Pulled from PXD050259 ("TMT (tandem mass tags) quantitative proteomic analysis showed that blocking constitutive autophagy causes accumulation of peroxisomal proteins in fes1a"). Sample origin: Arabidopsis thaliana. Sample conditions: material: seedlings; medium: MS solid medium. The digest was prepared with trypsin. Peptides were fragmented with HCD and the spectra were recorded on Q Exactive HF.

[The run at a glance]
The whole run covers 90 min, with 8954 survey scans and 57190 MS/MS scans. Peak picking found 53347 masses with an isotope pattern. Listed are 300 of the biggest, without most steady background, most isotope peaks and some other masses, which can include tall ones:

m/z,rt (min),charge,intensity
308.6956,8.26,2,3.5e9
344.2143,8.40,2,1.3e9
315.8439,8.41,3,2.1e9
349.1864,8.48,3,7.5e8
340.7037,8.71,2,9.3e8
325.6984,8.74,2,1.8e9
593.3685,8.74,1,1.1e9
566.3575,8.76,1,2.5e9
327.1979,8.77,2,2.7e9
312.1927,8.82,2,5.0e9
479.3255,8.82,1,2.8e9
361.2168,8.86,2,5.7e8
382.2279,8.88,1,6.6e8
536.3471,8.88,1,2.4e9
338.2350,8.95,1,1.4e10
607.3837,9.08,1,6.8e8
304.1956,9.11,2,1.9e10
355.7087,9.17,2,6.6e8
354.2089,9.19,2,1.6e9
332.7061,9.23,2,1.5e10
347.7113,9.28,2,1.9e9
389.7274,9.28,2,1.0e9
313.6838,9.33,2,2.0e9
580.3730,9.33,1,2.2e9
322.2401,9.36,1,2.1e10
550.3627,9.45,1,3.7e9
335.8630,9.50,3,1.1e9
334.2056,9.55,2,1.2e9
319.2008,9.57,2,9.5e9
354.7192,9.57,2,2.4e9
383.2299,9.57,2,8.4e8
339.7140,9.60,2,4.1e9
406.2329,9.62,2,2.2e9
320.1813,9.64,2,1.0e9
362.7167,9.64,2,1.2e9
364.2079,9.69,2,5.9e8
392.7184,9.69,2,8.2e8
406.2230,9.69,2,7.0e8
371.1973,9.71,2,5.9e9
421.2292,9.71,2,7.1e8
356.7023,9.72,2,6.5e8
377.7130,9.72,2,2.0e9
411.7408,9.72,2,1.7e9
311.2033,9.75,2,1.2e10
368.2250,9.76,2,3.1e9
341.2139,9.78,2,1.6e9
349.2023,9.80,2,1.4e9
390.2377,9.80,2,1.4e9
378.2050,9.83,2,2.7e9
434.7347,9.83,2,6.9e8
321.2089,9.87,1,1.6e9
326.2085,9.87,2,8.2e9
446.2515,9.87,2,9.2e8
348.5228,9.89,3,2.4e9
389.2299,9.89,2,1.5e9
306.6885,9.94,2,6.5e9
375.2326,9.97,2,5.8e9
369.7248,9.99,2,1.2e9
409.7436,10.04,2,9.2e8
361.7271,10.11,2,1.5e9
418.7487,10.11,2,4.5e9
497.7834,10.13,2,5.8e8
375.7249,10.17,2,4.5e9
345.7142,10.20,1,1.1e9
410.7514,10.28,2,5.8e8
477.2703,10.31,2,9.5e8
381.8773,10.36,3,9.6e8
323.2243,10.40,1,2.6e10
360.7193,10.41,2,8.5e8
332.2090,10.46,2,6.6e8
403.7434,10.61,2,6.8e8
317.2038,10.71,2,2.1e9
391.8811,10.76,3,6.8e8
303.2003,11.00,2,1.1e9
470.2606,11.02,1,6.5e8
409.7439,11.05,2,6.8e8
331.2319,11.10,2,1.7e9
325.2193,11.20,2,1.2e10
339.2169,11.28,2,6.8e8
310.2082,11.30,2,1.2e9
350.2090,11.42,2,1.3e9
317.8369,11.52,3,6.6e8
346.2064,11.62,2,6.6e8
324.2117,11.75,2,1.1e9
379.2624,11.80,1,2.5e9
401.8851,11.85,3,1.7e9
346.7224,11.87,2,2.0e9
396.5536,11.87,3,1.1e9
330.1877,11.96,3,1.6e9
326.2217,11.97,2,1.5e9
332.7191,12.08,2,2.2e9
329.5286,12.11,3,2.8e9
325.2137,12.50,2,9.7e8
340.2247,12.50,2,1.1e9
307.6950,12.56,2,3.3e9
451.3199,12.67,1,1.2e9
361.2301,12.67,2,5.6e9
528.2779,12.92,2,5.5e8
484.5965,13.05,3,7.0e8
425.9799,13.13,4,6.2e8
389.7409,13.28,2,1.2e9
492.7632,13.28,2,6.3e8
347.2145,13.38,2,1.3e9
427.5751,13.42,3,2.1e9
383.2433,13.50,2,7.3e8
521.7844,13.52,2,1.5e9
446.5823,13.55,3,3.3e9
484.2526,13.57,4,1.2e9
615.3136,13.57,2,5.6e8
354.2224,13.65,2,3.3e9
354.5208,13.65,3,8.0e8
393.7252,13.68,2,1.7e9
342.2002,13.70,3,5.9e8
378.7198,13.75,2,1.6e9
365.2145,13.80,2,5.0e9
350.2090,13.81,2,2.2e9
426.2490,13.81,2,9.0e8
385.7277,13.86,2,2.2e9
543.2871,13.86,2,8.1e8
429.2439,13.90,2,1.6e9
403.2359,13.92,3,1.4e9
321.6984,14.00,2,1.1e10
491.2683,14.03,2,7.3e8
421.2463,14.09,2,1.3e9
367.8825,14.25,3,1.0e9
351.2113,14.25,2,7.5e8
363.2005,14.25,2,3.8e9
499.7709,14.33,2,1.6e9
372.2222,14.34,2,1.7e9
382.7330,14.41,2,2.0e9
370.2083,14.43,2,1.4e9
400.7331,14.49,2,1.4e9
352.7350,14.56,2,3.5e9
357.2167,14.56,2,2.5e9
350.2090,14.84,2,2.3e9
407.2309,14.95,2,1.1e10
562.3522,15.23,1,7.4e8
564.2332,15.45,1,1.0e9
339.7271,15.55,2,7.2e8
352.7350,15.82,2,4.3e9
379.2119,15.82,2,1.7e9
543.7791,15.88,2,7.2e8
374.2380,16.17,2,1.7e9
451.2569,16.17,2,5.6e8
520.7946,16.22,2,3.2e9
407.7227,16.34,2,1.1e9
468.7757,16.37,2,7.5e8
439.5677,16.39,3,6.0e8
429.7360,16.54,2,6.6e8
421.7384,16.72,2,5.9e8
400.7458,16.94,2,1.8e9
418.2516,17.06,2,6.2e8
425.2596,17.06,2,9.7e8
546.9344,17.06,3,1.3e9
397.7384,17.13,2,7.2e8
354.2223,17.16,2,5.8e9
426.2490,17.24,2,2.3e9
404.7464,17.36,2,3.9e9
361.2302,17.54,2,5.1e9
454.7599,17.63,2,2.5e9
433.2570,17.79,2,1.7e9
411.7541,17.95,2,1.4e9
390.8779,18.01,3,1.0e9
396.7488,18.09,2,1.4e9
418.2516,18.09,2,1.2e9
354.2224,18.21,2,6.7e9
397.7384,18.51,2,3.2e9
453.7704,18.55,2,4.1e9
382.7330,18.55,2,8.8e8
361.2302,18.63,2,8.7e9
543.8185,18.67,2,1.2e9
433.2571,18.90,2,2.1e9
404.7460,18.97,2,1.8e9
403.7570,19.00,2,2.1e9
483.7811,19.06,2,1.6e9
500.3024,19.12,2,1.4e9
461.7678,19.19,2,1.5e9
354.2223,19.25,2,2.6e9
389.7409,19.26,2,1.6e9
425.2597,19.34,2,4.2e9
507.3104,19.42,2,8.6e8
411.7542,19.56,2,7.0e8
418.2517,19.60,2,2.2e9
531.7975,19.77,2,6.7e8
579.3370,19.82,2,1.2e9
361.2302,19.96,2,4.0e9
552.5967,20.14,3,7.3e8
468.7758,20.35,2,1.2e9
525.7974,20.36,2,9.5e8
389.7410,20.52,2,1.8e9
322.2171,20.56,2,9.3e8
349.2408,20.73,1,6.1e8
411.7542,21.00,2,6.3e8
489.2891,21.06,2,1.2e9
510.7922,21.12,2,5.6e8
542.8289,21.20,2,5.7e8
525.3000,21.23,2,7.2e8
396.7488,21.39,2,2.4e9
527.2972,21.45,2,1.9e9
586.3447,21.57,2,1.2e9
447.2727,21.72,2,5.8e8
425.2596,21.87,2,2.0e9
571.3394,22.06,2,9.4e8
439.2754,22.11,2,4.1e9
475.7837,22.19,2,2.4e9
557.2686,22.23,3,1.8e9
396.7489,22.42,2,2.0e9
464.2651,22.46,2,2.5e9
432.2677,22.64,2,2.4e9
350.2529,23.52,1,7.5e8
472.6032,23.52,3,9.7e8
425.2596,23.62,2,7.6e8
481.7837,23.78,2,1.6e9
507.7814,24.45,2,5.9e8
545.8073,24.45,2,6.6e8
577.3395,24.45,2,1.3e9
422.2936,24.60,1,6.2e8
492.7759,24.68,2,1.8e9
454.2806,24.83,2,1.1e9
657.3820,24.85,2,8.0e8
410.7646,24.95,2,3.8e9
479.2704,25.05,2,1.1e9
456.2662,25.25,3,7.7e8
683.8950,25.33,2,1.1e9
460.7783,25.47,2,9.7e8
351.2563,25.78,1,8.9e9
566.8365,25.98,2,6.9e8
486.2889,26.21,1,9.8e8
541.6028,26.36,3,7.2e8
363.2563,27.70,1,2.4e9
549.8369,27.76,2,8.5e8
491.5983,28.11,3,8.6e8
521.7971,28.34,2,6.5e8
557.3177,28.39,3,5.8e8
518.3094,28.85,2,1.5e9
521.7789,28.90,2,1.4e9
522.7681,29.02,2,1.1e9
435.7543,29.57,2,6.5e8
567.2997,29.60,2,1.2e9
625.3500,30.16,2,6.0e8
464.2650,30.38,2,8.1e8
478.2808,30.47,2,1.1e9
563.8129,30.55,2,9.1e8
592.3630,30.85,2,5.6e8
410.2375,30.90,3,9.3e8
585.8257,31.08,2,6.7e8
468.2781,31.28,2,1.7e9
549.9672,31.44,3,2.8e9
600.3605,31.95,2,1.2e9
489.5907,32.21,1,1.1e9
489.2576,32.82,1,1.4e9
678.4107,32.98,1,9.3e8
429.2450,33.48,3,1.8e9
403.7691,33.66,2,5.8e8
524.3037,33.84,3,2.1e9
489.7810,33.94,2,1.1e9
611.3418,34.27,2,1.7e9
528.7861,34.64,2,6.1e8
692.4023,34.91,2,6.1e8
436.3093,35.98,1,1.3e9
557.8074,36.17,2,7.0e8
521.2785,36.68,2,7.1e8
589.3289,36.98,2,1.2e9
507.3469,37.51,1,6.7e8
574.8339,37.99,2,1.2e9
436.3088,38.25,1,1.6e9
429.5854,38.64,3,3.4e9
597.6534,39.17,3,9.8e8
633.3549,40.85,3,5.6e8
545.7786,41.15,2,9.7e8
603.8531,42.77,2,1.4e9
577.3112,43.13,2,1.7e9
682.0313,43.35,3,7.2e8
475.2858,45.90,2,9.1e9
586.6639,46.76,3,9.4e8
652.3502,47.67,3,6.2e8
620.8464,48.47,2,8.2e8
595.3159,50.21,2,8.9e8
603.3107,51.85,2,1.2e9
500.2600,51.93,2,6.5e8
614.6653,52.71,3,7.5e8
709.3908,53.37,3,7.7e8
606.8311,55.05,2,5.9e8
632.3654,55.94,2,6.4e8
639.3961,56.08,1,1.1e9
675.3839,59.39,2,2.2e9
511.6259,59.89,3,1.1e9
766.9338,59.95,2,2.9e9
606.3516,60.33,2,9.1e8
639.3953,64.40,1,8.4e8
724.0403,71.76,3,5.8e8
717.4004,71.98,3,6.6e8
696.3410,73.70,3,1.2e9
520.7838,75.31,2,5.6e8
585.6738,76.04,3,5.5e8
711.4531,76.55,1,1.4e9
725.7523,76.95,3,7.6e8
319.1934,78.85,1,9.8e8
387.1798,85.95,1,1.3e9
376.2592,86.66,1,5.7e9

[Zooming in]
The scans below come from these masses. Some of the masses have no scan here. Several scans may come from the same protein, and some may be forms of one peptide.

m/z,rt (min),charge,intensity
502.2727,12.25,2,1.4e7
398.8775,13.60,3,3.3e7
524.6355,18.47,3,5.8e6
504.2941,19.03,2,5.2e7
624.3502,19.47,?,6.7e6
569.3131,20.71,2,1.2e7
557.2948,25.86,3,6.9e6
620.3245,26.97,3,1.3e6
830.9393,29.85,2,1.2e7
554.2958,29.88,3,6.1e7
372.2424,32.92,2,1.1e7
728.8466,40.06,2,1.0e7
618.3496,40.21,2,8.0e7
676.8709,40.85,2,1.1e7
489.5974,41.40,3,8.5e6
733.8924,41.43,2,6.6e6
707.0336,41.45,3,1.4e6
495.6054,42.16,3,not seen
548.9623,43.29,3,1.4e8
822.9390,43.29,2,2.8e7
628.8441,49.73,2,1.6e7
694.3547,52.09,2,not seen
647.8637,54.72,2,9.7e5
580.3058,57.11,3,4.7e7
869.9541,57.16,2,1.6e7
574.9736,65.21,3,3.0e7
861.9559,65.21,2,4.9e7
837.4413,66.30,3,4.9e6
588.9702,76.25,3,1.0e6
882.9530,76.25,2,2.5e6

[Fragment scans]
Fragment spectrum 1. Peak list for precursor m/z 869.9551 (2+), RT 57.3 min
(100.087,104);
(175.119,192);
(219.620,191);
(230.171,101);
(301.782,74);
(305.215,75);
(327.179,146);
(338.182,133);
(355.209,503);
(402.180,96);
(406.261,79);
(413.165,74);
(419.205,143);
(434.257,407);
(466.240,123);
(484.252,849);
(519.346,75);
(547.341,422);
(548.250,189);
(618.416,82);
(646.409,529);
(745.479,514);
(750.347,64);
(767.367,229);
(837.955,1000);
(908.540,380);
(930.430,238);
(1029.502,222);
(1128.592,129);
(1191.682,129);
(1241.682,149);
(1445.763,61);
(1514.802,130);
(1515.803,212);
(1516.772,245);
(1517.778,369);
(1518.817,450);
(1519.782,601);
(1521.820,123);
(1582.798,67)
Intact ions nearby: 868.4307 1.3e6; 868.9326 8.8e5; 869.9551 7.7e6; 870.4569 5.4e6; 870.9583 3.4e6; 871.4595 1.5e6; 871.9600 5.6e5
Fragment ions: 175.119 y1; 305.215 intact tag; 355.209 y3-64; 402.180 y3-17; 406.261 a1; 413.165 PADE internal; 419.205 y3; 434.257 b1; 484.252 y4-64; 519.346 a2; 547.341 b2; 548.250 y4; 618.416 a3; 646.409 b3; 745.479 b4; 767.367 y7-64; 837.955 prec-64^2; 908.540 b5; 930.430 y8-64; 1029.502 y9-64
Call: (+304.21)-ELVVYPADEPM(+15.99)R - almost certain
Protein: Inactive GDSL esterase/lipase-like protein 23 (GLL23, Q8W4H8)

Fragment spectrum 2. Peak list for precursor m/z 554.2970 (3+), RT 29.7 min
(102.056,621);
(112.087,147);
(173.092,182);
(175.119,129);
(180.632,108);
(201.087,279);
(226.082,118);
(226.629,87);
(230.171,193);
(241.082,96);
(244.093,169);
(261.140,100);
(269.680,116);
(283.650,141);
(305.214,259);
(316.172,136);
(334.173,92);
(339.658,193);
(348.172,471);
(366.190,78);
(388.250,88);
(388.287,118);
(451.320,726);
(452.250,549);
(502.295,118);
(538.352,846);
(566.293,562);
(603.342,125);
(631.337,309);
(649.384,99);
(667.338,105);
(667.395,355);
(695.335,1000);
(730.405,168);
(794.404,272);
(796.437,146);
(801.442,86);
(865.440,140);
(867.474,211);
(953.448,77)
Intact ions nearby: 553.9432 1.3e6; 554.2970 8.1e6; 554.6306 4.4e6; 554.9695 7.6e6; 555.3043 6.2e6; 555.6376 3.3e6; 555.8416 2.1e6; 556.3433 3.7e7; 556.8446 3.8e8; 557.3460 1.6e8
Fragment ions: 102.056 imm. E; 173.092 AE-28 internal; 201.087 AE internal; 226.082 NE-18 internal; 244.093 NE internal; 269.680 y2^2; 305.214 intact tag; 451.320 y1; 452.250 b1; 502.295 b2-64; 538.352 y2; 566.293 b2; 631.337 b3-64; 649.384 y3-18; 667.338 a3; 667.395 y3; 695.335 b3; 730.405 b4-64; 794.404 b4; 796.437 y4; 801.442 b5-64; 865.440 b5; 867.474 y5
Call: (+304.21)-M(+15.99)NEVAEESK(+304.21) - almost certain
Protein: Heat shock 70 kDa protein 7, chloroplastic (HSP70-7, Q9LTX9)

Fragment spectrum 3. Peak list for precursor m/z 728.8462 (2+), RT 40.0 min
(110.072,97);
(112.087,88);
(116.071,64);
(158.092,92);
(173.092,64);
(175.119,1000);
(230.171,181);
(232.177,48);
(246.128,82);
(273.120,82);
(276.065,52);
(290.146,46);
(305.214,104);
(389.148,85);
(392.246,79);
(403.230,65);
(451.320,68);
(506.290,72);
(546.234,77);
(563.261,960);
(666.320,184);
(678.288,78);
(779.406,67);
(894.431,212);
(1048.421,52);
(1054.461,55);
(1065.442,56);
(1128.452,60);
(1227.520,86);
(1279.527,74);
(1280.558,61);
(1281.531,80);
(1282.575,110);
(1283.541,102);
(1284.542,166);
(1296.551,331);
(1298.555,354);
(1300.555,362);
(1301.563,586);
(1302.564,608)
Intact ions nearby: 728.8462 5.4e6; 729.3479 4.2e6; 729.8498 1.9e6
Fragment ions: 112.087 imm. R-17; 158.092 y1-17; 175.119 y1; 273.120 y2-17; 276.065 DC(+57.02) internal; 290.146 y2; 305.214 intact tag; 389.148 C(+57.02)ID internal; 392.246 b1; 403.230 y3; 506.290 b2; 546.234 y4-17; 563.261 y4; 666.320 b3; 678.288 y5; 779.406 b4; 894.431 b5; 1048.421 y8-17; 1054.461 b6; 1065.442 y8; 1282.575 b8
Call: (+304.21)-SNC(+57.02)IDC(+57.02)LDR - almost certain
Protein: Phosphoinositide phosphatase SAC7 (SAC7, Q9C5G5) (or a close relative)

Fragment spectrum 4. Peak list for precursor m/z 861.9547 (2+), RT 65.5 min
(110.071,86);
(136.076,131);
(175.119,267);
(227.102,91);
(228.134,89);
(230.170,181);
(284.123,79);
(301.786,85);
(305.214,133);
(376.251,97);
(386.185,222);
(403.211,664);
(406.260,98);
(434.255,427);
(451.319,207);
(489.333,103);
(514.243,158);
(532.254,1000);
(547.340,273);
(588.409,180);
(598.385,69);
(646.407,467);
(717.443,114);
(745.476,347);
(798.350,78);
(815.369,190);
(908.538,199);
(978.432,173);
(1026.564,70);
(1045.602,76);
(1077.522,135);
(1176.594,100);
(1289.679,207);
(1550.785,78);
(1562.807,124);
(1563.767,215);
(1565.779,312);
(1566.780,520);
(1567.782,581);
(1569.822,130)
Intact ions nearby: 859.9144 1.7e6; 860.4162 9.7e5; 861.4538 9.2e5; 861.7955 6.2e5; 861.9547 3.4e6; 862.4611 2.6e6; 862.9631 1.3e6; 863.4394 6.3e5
Against scan 1, the neutral mass is about 16.00 Da lighter. The peaks in common include that scan's b1, b2, b3, b4, b5 and y1. Moved by the same mass: that scan's y3 to 403.211, y4 to 532.254.
Fragment ions: 136.076 imm. Y; 175.119 y1; 227.102 EP internal; 284.123 PAD internal; 305.214 intact tag; 386.185 y3-17; 403.211 y3; 406.260 a1; 434.255 b1; 514.243 y4-18; 532.254 y4; 547.340 b2; 646.407 b3; 745.476 b4; 798.350 y7-17; 815.369 y7; 908.538 b5; 978.432 y8
Call: (+304.21)-ELVVYPADEPMR - almost certain
Protein: Inactive GDSL esterase/lipase-like protein 23 (GLL23, Q8W4H8)

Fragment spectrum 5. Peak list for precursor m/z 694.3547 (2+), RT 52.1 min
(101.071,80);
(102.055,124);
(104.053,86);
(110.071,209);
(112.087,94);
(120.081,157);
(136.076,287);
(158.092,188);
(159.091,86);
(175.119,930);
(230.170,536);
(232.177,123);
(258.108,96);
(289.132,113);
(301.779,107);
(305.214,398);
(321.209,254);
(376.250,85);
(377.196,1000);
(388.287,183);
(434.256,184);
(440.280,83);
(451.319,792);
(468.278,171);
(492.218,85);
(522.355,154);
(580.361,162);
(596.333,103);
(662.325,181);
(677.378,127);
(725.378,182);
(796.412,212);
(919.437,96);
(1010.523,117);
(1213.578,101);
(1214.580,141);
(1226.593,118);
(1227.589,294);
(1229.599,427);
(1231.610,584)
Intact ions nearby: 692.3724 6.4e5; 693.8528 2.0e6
Fragment ions: 101.071 imm. Q; 102.055 imm. E; 104.053 imm. M; 112.087 imm. R-17; 136.076 imm. Y; 158.092 y1-17; 175.119 y1; 258.108 QE internal; 289.132 y2-17; 305.214 intact tag; 377.196 y3; 440.280 a1; 468.278 b1; 492.218 y4; 596.333 b2; 662.325 y6; 725.378 b3; 796.412 b4; 919.437 y8; 1010.523 b6
Call: (+304.21)-YQEAVDAMR isolated at M+1 - almost certain
Protein: Nuclear-pore anchor (NUA, A4GSN8)

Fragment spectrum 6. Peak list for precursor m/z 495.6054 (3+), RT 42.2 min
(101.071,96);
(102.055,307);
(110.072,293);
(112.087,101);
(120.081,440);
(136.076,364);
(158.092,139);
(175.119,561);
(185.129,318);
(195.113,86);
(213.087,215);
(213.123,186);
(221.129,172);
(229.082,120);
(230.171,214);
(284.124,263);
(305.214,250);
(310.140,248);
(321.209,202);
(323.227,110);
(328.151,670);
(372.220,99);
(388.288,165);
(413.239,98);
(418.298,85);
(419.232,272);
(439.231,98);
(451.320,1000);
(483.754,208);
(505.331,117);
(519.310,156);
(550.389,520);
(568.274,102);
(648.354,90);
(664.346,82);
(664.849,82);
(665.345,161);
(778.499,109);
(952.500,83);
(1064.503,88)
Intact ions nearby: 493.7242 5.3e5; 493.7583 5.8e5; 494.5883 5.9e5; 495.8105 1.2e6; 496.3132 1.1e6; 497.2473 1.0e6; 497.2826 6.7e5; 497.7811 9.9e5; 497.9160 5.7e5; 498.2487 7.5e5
Fragment ions: 102.055 imm. E; 112.087 imm. R-17; 136.076 imm. Y; 158.092 y1-17; 175.119 y1; 305.214 intact tag; 419.232 y6^2; 439.231 y3; 483.754 y7^2; 519.310 b2; 568.274 y4; 648.354 b3; 1064.503 y8-17
Call: (+304.21)-VDELRETYR - highly likely
Protein: Nuclear-pore anchor (NUA, A4GSN8)

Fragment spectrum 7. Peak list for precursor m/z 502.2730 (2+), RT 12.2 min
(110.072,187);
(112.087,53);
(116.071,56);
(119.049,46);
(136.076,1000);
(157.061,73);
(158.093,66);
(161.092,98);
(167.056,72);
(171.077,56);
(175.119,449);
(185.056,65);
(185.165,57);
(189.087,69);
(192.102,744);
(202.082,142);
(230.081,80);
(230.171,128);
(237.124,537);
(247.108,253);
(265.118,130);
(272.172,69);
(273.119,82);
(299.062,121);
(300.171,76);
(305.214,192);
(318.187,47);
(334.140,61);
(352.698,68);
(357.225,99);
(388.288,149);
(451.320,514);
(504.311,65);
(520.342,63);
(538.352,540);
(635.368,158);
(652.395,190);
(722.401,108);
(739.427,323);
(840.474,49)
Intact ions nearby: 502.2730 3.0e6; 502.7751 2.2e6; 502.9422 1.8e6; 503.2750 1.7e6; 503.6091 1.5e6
Fragment ions: no assignments
Call: none found

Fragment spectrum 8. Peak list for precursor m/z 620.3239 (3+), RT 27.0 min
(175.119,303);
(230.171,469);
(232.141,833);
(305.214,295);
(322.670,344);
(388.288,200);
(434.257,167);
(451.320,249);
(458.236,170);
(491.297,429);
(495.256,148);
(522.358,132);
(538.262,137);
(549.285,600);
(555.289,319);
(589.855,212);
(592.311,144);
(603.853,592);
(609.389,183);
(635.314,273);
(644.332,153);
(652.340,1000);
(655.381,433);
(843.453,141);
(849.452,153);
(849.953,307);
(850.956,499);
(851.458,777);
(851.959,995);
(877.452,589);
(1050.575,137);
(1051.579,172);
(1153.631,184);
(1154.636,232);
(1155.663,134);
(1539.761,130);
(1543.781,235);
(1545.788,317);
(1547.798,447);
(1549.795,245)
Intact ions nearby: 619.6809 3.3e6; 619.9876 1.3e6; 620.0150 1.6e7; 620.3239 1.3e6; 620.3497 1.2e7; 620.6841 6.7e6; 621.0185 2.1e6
Fragment ions: 305.214 intact tag; 322.670 b3^2; 451.320 y1; 522.358 y2; 609.389 y3; 644.332 b3
Call: (+304.21)-HSDLESEM(+15.99)SAK(+304.21) isolated at M+1 - about even
Protein: Nuclear-pore anchor (NUA, A4GSN8), if the peptide is right

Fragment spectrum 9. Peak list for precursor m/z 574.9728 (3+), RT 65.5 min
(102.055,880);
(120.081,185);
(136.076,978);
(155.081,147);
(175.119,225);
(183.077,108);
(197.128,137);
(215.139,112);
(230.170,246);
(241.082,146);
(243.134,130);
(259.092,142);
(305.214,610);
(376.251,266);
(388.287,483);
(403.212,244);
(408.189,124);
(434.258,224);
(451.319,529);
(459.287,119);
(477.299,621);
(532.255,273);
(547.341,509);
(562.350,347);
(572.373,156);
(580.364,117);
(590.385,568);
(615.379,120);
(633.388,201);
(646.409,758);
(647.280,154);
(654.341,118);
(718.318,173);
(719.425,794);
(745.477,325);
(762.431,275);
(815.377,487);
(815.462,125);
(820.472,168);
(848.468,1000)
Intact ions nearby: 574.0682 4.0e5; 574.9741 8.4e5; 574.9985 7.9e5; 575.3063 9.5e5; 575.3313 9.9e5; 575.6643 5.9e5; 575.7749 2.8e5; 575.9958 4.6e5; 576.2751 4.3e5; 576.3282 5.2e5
The same neutral mass as scan 4, at another charge and at about the same time. Recurring here: that scan's b1, b2, b3, b4, y1, y3, y4 and y7.
Fragment ions: 102.055 imm. E; 136.076 imm. Y; 175.119 y1; 305.214 intact tag; 403.212 y3; 408.189 y7^2; 434.258 b1; 532.255 y4; 547.341 b2; 646.409 b3; 647.280 y5; 718.318 y6; 745.477 b4; 815.377 y7
Call: (+304.21)-ELVVYPADEPMR - almost certain
Protein: Inactive GDSL esterase/lipase-like protein 23 (GLL23, Q8W4H8)

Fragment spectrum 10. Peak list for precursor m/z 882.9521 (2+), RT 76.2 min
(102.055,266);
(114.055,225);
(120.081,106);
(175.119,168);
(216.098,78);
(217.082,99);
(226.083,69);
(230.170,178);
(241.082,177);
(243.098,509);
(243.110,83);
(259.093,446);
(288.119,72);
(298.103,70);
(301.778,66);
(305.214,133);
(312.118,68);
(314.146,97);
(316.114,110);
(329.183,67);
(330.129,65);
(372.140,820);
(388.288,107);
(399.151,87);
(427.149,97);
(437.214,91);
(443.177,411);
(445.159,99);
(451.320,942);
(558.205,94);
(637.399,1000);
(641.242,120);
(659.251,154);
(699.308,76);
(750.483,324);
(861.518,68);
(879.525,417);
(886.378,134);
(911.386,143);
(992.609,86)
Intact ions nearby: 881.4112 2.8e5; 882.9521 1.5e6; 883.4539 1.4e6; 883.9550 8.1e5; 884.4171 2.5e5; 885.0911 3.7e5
Fragment ions: 102.055 imm. E; 114.055 b1; 216.098 TN internal; 217.082 DT internal; 241.082 EE-18 internal; 243.098 b2; 259.093 EE internal; 288.119 ADT internal; 298.103 EAD-18 internal; 305.214 intact tag; 312.118 EEA-18 internal; 316.114 EAD internal; 329.183 TNI internal; 330.129 EEA internal; 372.140 b3; 443.177 b4; 445.159 EEAD internal; 451.320 y1; 558.205 b5; 637.399 y2; 641.242 b6-18; 659.251 b6; 750.483 y3; 861.518 y4-18; 879.525 y4; 886.378 b8; 992.609 y5
Call: (+42.01)-AEEADTNIEIWK(+304.21) - almost certain
Protein: Eukaryotic peptide chain release factor subunit 1-2 (ERF1-2, Q9LPV8)

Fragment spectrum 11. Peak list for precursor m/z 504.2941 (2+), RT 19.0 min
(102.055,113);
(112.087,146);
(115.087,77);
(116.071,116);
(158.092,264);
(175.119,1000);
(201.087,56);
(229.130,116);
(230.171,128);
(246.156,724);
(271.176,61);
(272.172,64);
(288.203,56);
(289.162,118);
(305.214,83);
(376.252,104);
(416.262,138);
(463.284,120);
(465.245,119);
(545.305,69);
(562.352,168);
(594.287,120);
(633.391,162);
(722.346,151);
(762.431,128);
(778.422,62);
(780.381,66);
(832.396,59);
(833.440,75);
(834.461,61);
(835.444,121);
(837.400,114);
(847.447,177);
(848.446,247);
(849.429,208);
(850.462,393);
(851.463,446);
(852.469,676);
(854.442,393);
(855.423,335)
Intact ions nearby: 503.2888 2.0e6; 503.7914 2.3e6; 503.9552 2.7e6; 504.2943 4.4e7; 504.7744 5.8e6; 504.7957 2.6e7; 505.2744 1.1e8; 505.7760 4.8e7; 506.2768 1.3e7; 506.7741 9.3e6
Fragment ions: 102.055 imm. E; 112.087 imm. R-17; 158.092 y1-17; 175.119 y1; 229.130 y2-17; 246.156 y2; 305.214 intact tag; 376.252 b1; 463.284 b2; 545.305 y5; 562.352 b3; 633.391 b4; 762.431 b5
Call: (+304.21)-ASVAEAR - almost certain
Protein: Nuclear-pore anchor (NUA, A4GSN8)

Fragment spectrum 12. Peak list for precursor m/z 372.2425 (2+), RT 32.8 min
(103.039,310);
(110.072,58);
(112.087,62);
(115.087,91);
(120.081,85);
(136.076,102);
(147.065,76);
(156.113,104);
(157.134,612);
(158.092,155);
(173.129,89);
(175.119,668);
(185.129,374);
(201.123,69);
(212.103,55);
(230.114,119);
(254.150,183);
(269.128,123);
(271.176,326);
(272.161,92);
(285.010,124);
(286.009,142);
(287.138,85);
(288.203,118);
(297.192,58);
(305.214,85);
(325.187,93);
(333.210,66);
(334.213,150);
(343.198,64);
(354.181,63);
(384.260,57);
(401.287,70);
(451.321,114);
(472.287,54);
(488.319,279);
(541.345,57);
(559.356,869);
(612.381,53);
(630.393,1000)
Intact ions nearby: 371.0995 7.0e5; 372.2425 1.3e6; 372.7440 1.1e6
Fragment ions: 112.087 imm. R-17; 157.134 a2; 158.092 y1-17; 173.129 SI-28 internal; 175.119 y1; 185.129 b2; 201.123 SI internal; 212.103 AAS-18 internal; 230.114 AAS internal; 254.150 ASI-18 internal; 271.176 y2-17; 272.161 ASI internal; 288.203 y2; 325.187 b4-18; 343.198 b4; 384.260 y3-17; 401.287 y3; 488.319 y4; 541.345 y5-18; 559.356 y5; 612.381 y6-18; 630.393 y6
Call: IAASILR - less likely / LAASLLR - less likely / IAASLLR - less likely / LAASLIR - less likely
Protein: Nuclear-pore anchor (NUA, A4GSN8) (or a close relative)

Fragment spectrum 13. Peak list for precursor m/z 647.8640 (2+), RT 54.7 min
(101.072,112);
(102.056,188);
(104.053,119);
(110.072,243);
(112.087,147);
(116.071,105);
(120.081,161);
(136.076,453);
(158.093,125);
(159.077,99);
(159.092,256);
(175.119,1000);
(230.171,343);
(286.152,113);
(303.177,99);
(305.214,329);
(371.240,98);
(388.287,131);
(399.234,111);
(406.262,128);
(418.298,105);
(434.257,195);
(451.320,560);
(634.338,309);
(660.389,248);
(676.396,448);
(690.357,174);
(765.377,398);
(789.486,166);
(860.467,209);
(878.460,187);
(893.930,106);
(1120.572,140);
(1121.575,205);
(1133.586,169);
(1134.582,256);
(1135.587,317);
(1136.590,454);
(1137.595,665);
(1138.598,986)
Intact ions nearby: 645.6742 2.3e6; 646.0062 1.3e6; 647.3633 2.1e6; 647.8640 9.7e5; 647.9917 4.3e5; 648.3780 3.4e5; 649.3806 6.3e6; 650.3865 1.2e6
Fragment ions: 101.072 imm. Q; 102.056 imm. E; 104.053 imm. M; 112.087 imm. R-17; 158.093 y1-17; 175.119 y1; 286.152 y2-17; 303.177 y2; 305.214 intact tag; 399.234 y3-17; 406.262 a1; 434.257 b1; 634.338 b3; 660.389 y5; 765.377 b4; 860.467 y7; 878.460 b5
Call: (+304.21)-EAEMILQR isolated at M+1 - almost certain
Protein: Nuclear-pore anchor (NUA, A4GSN8)

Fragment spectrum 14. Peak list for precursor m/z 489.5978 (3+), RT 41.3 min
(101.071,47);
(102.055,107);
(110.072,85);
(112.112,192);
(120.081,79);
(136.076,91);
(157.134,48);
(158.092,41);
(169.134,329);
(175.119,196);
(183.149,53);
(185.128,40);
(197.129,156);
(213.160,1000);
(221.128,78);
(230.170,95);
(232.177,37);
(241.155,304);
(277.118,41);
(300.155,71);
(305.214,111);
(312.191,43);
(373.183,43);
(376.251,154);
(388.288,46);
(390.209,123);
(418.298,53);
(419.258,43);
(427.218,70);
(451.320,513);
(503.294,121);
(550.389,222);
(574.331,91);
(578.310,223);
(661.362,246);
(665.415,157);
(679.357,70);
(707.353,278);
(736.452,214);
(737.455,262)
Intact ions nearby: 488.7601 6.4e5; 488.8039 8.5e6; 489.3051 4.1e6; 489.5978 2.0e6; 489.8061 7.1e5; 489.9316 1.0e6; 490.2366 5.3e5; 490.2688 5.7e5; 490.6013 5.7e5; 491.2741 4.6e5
Fragment ions: 101.071 imm. Q; 102.055 imm. E; 158.092 y1-17; 175.119 y1; 305.214 intact tag; 373.183 y3-17; 376.251 b1; 390.209 y3; 503.294 y4; 574.331 y5; 578.310 b3; 661.362 y6; 679.357 a4; 707.353 b4
Call: (+304.21)-ASDEVSALSQR - almost certain
Protein: Nuclear-pore anchor (NUA, A4GSN8)

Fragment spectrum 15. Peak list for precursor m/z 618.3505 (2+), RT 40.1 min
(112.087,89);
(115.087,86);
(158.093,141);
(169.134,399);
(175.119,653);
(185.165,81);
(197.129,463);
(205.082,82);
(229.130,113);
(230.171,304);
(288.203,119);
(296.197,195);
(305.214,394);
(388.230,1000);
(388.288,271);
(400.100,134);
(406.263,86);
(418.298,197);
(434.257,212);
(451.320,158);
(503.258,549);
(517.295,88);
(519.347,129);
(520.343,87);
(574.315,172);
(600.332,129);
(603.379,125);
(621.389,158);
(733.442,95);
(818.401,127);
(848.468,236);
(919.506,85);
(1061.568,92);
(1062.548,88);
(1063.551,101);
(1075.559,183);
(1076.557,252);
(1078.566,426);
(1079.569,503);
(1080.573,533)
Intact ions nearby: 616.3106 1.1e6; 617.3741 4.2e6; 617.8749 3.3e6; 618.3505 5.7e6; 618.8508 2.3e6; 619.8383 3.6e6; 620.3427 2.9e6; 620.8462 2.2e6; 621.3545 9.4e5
Fragment ions: 112.087 imm. R-17; 158.093 y1-17; 175.119 y1; 229.130 y2-17; 305.214 intact tag; 388.230 y4; 418.298 b1; 503.258 y5; 519.347 b2; 733.442 b4; 818.401 y8; 848.468 b5; 919.506 b6
Call: (+304.21)-LTVDDAAAR - almost certain
Protein: Protein SRC2 homolog (SRC2, O04023)

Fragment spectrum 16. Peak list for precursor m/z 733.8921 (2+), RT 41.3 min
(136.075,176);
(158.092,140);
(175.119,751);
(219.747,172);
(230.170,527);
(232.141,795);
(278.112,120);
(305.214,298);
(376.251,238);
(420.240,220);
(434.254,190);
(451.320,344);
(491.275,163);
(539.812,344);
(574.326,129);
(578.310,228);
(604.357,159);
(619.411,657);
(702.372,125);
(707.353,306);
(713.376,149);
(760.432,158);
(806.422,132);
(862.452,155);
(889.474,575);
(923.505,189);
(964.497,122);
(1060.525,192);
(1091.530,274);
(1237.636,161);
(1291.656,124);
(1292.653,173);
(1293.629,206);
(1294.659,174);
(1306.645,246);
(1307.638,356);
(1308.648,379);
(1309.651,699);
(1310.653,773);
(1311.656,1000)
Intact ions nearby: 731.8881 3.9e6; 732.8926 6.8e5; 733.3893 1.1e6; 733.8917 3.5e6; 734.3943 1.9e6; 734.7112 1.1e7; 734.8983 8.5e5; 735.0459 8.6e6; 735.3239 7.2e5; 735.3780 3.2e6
Same neutral mass as scan 14, in a different charge state and at about the same time. The peaks in common include that scan's b1, b3, b4, y1 and y5.
Fragment ions: 158.092 y1-17; 175.119 y1; 305.214 intact tag; 376.251 b1; 574.326 y5; 578.310 b3; 707.353 b4; 760.432 y7; 806.422 b5; 889.474 y8; 964.497 b7; 1091.530 y10; 1292.653 b10
Call: (+304.21)-ASDEVSALSQR - almost certain
Protein: Nuclear-pore anchor (NUA, A4GSN8)

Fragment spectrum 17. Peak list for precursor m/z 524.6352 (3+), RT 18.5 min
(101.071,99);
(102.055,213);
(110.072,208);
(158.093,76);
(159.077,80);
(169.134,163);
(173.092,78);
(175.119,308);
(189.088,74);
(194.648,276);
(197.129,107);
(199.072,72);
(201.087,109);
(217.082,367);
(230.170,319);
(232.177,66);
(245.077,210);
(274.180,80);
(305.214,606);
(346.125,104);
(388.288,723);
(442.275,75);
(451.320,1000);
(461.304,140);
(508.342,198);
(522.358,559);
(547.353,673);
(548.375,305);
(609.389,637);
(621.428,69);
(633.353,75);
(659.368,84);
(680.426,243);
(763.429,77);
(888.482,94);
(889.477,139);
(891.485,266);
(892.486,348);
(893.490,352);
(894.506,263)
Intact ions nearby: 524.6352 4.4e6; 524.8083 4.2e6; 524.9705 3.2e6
Fragment ions: 102.055 imm. E; 274.180 b2^2; 305.214 intact tag; 346.125 TDE internal; 451.320 y1; 522.358 y2; 547.353 b2; 609.389 y3; 680.426 y4; 763.429 b4
Call: NK(+304.21)TDEASAK(+304.21) - almost certain
Protein: Nuclear-pore anchor (NUA, A4GSN8)

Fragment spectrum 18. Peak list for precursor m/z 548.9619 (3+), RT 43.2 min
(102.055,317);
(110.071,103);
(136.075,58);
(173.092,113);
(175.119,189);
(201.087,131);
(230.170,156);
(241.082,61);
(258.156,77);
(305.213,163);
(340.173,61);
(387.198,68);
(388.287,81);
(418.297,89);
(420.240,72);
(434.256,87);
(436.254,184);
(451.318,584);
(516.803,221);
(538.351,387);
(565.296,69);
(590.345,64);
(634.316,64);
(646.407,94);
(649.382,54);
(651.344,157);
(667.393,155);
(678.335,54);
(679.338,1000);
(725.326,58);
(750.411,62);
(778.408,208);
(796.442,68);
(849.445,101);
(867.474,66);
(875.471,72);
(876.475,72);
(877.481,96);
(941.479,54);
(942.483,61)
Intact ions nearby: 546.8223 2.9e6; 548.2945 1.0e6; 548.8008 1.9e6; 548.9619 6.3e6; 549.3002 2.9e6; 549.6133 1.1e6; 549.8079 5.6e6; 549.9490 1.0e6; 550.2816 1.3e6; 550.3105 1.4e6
Against scan 2, the neutral mass is about 16.01 Da lighter. Recurring here: that scan's y1, y2, y3, y4 and y5. Moved by the same mass: scan 2's b1 to 436.254, b3 to 679.338, b4 to 778.408, b5 to 849.445.
Fragment ions: 102.055 imm. E; 173.092 AE-28 internal; 201.087 AE internal; 305.213 intact tag; 436.254 b1; 451.318 y1; 538.351 y2; 649.382 y3-18; 651.344 a3; 667.393 y3; 679.338 b3; 750.411 a4; 778.408 b4; 796.442 y4; 849.445 b5; 867.474 y5
Call: (+304.21)-MNEVAEESK(+304.21) - almost certain
Protein: Heat shock 70 kDa protein 7, chloroplastic (HSP70-7, Q9LTX9)

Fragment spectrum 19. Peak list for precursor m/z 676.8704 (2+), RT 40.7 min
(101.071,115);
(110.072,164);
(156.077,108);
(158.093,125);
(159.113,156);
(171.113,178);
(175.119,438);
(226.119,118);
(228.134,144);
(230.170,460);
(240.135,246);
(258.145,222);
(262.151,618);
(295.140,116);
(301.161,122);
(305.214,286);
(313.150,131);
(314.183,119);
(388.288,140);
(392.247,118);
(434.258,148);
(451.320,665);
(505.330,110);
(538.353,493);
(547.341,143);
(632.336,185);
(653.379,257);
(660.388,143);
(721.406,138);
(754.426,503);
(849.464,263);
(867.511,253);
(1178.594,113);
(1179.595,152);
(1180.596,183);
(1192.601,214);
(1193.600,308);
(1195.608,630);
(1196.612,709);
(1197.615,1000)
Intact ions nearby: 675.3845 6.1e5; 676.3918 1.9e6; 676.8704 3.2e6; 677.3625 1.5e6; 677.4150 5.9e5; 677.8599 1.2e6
Fragment ions: 101.071 imm. Q; 158.093 y1-17; 175.119 y1; 262.151 y2; 305.214 intact tag; 392.247 b1; 505.330 b2; 632.336 y5; 721.406 b4; 849.464 b5
Call: (+304.21)-SLSEQIESR - almost certain
Protein: Nuclear-pore anchor (NUA, A4GSN8)

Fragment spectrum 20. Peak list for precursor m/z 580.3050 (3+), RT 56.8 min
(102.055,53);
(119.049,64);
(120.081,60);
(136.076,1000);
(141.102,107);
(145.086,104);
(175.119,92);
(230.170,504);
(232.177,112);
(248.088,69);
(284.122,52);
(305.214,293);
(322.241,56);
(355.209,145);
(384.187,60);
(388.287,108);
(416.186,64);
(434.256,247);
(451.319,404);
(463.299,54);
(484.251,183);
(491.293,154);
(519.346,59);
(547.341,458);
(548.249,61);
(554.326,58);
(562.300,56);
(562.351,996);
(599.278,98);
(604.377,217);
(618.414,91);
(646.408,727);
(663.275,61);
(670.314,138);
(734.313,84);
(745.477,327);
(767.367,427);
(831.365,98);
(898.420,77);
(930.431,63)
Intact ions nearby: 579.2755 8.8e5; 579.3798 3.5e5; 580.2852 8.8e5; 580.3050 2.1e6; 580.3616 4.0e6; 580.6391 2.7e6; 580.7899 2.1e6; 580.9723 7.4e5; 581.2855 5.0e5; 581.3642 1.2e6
The same neutral mass as scan 1, in a different charge state. Shared peaks include scan 1's b1, b2, b3, b4, y1 and y4.
Fragment ions: 102.055 imm. E; 136.076 imm. Y; 175.119 y1; 284.122 PAD internal; 305.214 intact tag; 355.209 y3-64; 384.187 y7-64^2; 416.186 y7^2; 434.256 b1; 484.251 y4-64; 519.346 a2; 547.341 b2; 548.249 y4; 599.278 y5-64; 618.414 a3; 646.408 b3; 663.275 y5; 670.314 y6-64; 734.313 y6; 745.477 b4; 767.367 y7-64; 831.365 y7; 930.431 y8-64
Call: (+304.21)-ELVVYPADEPM(+15.99)R - almost certain
Protein: Inactive GDSL esterase/lipase-like protein 23 (GLL23, Q8W4H8)

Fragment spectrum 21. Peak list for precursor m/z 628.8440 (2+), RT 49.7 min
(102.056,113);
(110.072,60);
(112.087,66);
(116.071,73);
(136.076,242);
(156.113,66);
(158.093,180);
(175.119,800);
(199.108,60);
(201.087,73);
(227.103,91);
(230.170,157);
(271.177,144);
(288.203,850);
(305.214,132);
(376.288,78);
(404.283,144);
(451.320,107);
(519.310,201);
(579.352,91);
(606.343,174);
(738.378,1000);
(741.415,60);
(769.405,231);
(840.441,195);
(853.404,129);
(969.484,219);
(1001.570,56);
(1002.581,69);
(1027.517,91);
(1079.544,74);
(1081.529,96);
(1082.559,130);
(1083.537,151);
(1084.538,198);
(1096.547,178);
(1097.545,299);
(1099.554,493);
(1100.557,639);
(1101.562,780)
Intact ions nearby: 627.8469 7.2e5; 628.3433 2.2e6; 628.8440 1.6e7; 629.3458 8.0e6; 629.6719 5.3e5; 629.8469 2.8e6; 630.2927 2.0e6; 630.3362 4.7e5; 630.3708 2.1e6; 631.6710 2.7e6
Fragment ions: 102.056 imm. E; 112.087 imm. R-17; 136.076 imm. Y; 158.093 y1-17; 175.119 y1; 201.087 AE internal; 271.177 y2-17; 288.203 y2; 305.214 intact tag; 376.288 a1; 404.283 b1; 519.310 b2; 606.343 b3; 738.378 y6; 769.405 b4; 840.441 b5; 853.404 y7; 969.484 b6; 1082.559 b7
Call: (+304.21)-VDSYAELR - almost certain
Protein: Nuclear-pore anchor (NUA, A4GSN8)

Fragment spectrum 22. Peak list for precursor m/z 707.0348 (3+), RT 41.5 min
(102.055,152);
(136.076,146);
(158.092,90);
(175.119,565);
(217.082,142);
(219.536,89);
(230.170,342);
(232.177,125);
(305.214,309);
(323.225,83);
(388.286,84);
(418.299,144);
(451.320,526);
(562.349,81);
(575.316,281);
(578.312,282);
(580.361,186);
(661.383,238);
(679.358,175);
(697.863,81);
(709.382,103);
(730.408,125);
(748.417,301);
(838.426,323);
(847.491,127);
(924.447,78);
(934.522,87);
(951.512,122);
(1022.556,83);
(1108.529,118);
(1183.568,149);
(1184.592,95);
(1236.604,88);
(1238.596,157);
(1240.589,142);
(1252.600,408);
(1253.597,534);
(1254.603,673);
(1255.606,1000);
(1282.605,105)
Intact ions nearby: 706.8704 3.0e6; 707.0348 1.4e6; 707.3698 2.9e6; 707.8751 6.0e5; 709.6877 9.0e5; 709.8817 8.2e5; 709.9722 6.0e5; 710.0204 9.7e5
Fragment ions: 102.055 imm. E; 305.214 intact tag; 418.299 b1; 451.320 y1; 562.349 y2-18; 580.361 y2; 661.383 b3; 709.382 y3-18; 730.408 b4-18; 748.417 b4; 847.491 b5; 934.522 b6; 1254.603 y8-18; 1255.606 y8-18 iso1
Call: (+304.21)-LQDSVSEQSNM(+15.99)EK(+304.21) - almost certain
Protein: Nuclear-pore anchor (NUA, A4GSN8)

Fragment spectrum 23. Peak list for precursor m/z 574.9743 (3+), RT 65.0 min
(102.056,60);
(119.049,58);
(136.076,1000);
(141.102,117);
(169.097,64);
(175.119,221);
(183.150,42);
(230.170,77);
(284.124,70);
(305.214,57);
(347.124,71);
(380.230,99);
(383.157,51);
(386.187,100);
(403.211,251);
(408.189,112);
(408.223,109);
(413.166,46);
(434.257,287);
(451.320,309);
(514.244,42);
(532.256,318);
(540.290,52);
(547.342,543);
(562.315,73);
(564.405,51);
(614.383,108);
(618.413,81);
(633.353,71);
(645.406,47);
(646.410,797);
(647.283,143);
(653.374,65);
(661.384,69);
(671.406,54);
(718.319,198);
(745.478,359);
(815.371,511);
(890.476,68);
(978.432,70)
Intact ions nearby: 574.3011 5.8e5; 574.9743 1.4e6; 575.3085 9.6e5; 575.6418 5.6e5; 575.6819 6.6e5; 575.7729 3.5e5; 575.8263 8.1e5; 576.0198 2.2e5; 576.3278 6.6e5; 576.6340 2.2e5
Same precursor as scan 9. The peaks in common include scan 9's b4, y1, y3, y4, y5, y6, y7 and y7^2.
Fragment ions: 102.056 imm. E; 136.076 imm. Y; 141.102 PA-28 internal; 169.097 PA internal; 175.119 y1; 284.124 PAD internal; 305.214 intact tag; 386.187 y3-17; 403.211 y3; 408.189 y7^2; 413.166 PADE internal; 434.257 b1; 514.244 y4-18; 532.256 y4; 547.342 b2; 618.413 a3; 646.410 b3; 647.283 y5; 718.319 y6; 745.478 b4; 815.371 y7; 978.432 y8
Call: (+304.21)-ELVVYPADEPMR - almost certain
Protein: Inactive GDSL esterase/lipase-like protein 23 (GLL23, Q8W4H8)

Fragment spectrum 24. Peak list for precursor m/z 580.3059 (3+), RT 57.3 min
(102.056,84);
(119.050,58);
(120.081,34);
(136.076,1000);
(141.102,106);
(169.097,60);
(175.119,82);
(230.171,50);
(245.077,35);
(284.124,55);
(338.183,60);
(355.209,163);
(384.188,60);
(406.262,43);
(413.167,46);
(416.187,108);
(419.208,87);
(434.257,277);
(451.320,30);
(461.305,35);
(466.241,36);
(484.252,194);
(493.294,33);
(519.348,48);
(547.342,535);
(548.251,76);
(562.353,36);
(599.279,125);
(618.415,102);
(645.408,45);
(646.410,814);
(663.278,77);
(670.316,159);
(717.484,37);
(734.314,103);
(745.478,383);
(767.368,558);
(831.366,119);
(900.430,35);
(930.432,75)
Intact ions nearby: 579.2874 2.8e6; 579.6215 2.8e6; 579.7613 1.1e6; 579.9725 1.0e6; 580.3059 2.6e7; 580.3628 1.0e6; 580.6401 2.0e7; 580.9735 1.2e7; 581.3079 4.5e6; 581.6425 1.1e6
Same neutral mass as scan 1, at another charge and at about the same time. Shared peaks include that scan's b1, b2, b3, b4, y1, y3 and y4.
Fragment ions: 102.056 imm. E; 136.076 imm. Y; 141.102 PA-28 internal; 169.097 PA internal; 175.119 y1; 245.077 DE internal; 284.124 PAD internal; 355.209 y3-64; 384.188 y7-64^2; 406.262 a1; 413.167 PADE internal; 416.187 y7^2; 419.208 y3; 434.257 b1; 484.252 y4-64; 519.348 a2; 547.342 b2; 548.251 y4; 599.279 y5-64; 618.415 a3; 646.410 b3; 663.278 y5; 670.316 y6-64; 717.484 a4; 734.314 y6; 745.478 b4; 767.368 y7-64; 831.366 y7; 930.432 y8-64
Call: (+304.21)-ELVVYPADEPM(+15.99)R - almost certain
Protein: Inactive GDSL esterase/lipase-like protein 23 (GLL23, Q8W4H8)

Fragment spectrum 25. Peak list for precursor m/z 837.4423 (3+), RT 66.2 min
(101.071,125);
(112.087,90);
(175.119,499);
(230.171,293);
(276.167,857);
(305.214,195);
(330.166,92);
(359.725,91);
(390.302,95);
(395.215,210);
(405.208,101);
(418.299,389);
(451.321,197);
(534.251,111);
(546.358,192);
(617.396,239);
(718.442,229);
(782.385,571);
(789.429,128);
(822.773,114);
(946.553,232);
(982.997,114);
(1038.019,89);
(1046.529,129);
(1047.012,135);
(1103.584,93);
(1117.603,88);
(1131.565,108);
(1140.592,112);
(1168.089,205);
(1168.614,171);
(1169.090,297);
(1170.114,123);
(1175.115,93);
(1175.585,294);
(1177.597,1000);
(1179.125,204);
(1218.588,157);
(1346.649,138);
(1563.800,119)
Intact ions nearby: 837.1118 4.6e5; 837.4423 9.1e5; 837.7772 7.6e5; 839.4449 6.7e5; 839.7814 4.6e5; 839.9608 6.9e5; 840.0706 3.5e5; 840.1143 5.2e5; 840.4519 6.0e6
Fragment ions: 101.071 imm. Q; 112.087 imm. R-17; 175.119 y1; 276.167 y2; 305.214 intact tag; 330.166 TLD internal; 390.302 a1; 395.215 y6^2; 405.208 y3; 418.299 b1; 534.251 y4; 546.358 b2; 617.396 b3; 718.442 b4; 782.385 y13^2; 789.429 y6; 946.553 b6
Call: (+304.21)-LQATLDTVQSTEEVREETR isolated at M+1 - almost certain
Protein: Nuclear-pore anchor (NUA, A4GSN8)

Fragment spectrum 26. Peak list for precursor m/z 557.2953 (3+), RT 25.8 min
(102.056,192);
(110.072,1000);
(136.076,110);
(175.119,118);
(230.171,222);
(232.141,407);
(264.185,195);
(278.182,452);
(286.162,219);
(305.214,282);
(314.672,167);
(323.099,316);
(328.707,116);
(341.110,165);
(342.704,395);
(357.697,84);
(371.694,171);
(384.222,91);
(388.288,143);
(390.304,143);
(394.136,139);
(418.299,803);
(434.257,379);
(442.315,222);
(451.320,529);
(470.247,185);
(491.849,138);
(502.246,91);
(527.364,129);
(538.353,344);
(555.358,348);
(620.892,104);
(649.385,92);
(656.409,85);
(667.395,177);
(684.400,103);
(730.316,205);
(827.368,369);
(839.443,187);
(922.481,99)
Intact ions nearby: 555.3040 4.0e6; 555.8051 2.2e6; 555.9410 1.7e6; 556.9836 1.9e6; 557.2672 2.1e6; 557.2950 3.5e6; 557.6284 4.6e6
Fragment ions: 102.056 imm. E; 110.072 imm. H; 278.182 b2^2; 305.214 intact tag; 342.704 b3^2; 390.304 a1; 418.299 b1; 451.320 y1; 502.246 b6^2; 527.364 a2; 538.353 y2; 555.358 b2; 649.385 y3-18; 656.409 a3; 667.395 y3; 684.400 b3; 839.443 y5; 922.481 y6-64
Call: (+304.21)-LHEM(+15.99)GDESK(+304.21) - almost certain
Protein: Phosphoinositide phosphatase SAC7 (SAC7, Q9C5G5)

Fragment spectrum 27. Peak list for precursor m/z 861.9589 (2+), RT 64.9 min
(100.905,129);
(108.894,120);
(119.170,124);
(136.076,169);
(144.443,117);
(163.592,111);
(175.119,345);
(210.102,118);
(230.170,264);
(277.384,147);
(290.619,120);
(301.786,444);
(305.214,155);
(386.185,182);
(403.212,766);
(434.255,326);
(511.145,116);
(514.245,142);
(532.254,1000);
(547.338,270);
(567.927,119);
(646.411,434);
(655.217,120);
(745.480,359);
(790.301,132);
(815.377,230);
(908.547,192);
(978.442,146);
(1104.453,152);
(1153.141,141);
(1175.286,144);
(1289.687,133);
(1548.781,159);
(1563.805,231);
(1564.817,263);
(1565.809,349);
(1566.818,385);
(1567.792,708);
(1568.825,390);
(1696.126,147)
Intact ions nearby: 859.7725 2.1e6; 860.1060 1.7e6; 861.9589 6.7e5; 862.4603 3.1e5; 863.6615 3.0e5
Same neutral mass as scan 23, at another charge and at about the same time. Recurring here: scan 23's b2, b3, b4, y1, y3, y4, y7 and y8.
Fragment ions: 136.076 imm. Y; 175.119 y1; 305.214 intact tag; 386.185 y3-17; 403.212 y3; 434.255 b1; 514.245 y4-18; 532.254 y4; 547.338 b2; 646.411 b3; 745.480 b4; 815.377 y7; 908.547 b5; 978.442 y8; 1548.781 b11
Call: (+304.21)-ELVVYPADEPMR - almost certain
Protein: Inactive GDSL esterase/lipase-like protein 23 (GLL23, Q8W4H8)

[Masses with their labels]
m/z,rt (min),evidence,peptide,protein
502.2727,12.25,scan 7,unknown,-
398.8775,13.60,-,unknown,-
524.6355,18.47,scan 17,NK(+304.21)TDEASAK(+304.21),NUA
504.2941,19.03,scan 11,(+304.21)-ASVAEAR,NUA
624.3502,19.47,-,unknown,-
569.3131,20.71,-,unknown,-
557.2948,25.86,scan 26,(+304.21)-LHEM(+15.99)GDESK(+304.21),SAC7
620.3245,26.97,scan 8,(+304.21)-HSDLESEM(+15.99)SAK(+304.21) isolated at M+1 (only a guess),"NUA, if the peptide is right"
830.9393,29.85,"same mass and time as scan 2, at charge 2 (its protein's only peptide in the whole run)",(+304.21)-M(+15.99)NEVAEESK(+304.21),HSP70-7 (rests on one peptide)
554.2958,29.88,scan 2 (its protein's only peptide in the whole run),(+304.21)-M(+15.99)NEVAEESK(+304.21),HSP70-7 (rests on one peptide)
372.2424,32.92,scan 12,IAASILR (I or L uncertain),NUA (or a close relative)
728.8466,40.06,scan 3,(+304.21)-SNC(+57.02)IDC(+57.02)LDR,SAC7 (or a close relative)
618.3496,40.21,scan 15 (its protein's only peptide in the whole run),(+304.21)-LTVDDAAAR,SRC2 (rests on one peptide)
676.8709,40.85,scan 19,(+304.21)-SLSEQIESR,NUA
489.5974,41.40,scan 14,(+304.21)-ASDEVSALSQR,NUA
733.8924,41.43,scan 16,(+304.21)-ASDEVSALSQR,NUA
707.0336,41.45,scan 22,(+304.21)-LQDSVSEQSNM(+15.99)EK(+304.21),NUA
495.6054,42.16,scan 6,(+304.21)-VDELRETYR,NUA
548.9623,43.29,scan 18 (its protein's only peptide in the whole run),(+304.21)-MNEVAEESK(+304.21),HSP70-7 (rests on one peptide)
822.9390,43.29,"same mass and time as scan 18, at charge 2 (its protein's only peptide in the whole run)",(+304.21)-MNEVAEESK(+304.21),HSP70-7 (rests on one peptide)
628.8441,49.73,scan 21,(+304.21)-VDSYAELR,NUA
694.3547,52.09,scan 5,(+304.21)-YQEAVDAMR isolated at M+1,NUA
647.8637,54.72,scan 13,(+304.21)-EAEMILQR isolated at M+1,NUA
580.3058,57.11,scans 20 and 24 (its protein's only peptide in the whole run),(+304.21)-ELVVYPADEPM(+15.99)R,GLL23 (rests on one peptide)
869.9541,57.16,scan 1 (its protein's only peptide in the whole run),(+304.21)-ELVVYPADEPM(+15.99)R,GLL23 (rests on one peptide)
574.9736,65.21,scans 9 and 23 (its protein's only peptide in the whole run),(+304.21)-ELVVYPADEPMR,GLL23 (rests on one peptide)
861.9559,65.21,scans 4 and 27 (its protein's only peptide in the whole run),(+304.21)-ELVVYPADEPMR,GLL23 (rests on one peptide)
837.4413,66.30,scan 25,(+304.21)-LQATLDTVQSTEEVREETR isolated at M+1,NUA
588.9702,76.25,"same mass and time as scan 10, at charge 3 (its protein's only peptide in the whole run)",(+42.01)-AEEADTNIEIWK(+304.21),ERF1-2 (rests on one peptide)
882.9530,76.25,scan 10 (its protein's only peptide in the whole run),(+42.01)-AEEADTNIEIWK(+304.21),ERF1-2 (rests on one peptide)

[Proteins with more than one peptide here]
- Scans 3 and 26: 2 peptides of Phosphoinositide phosphatase SAC7 (SAC7, Q9C5G5). These scans cover residues 154-162 and 394-402 of its 597 residues. 1 of the peptides could also come from a close relative.
- Scans 5, 6, 11, 12, 13, 14, 16, 17, 19, 21, 22 and 25: 11 peptides of Nuclear-pore anchor (NUA, A4GSN8). These scans cover residues 205-212, 402-408, 420-428, 436-443, 476-488, 587-595, 609-617, 803-813, 817-835, 906-912 and 1344-1352 of its 2093 residues. 1 of the peptides could also come from a close relative. Scan 8 may belong here too.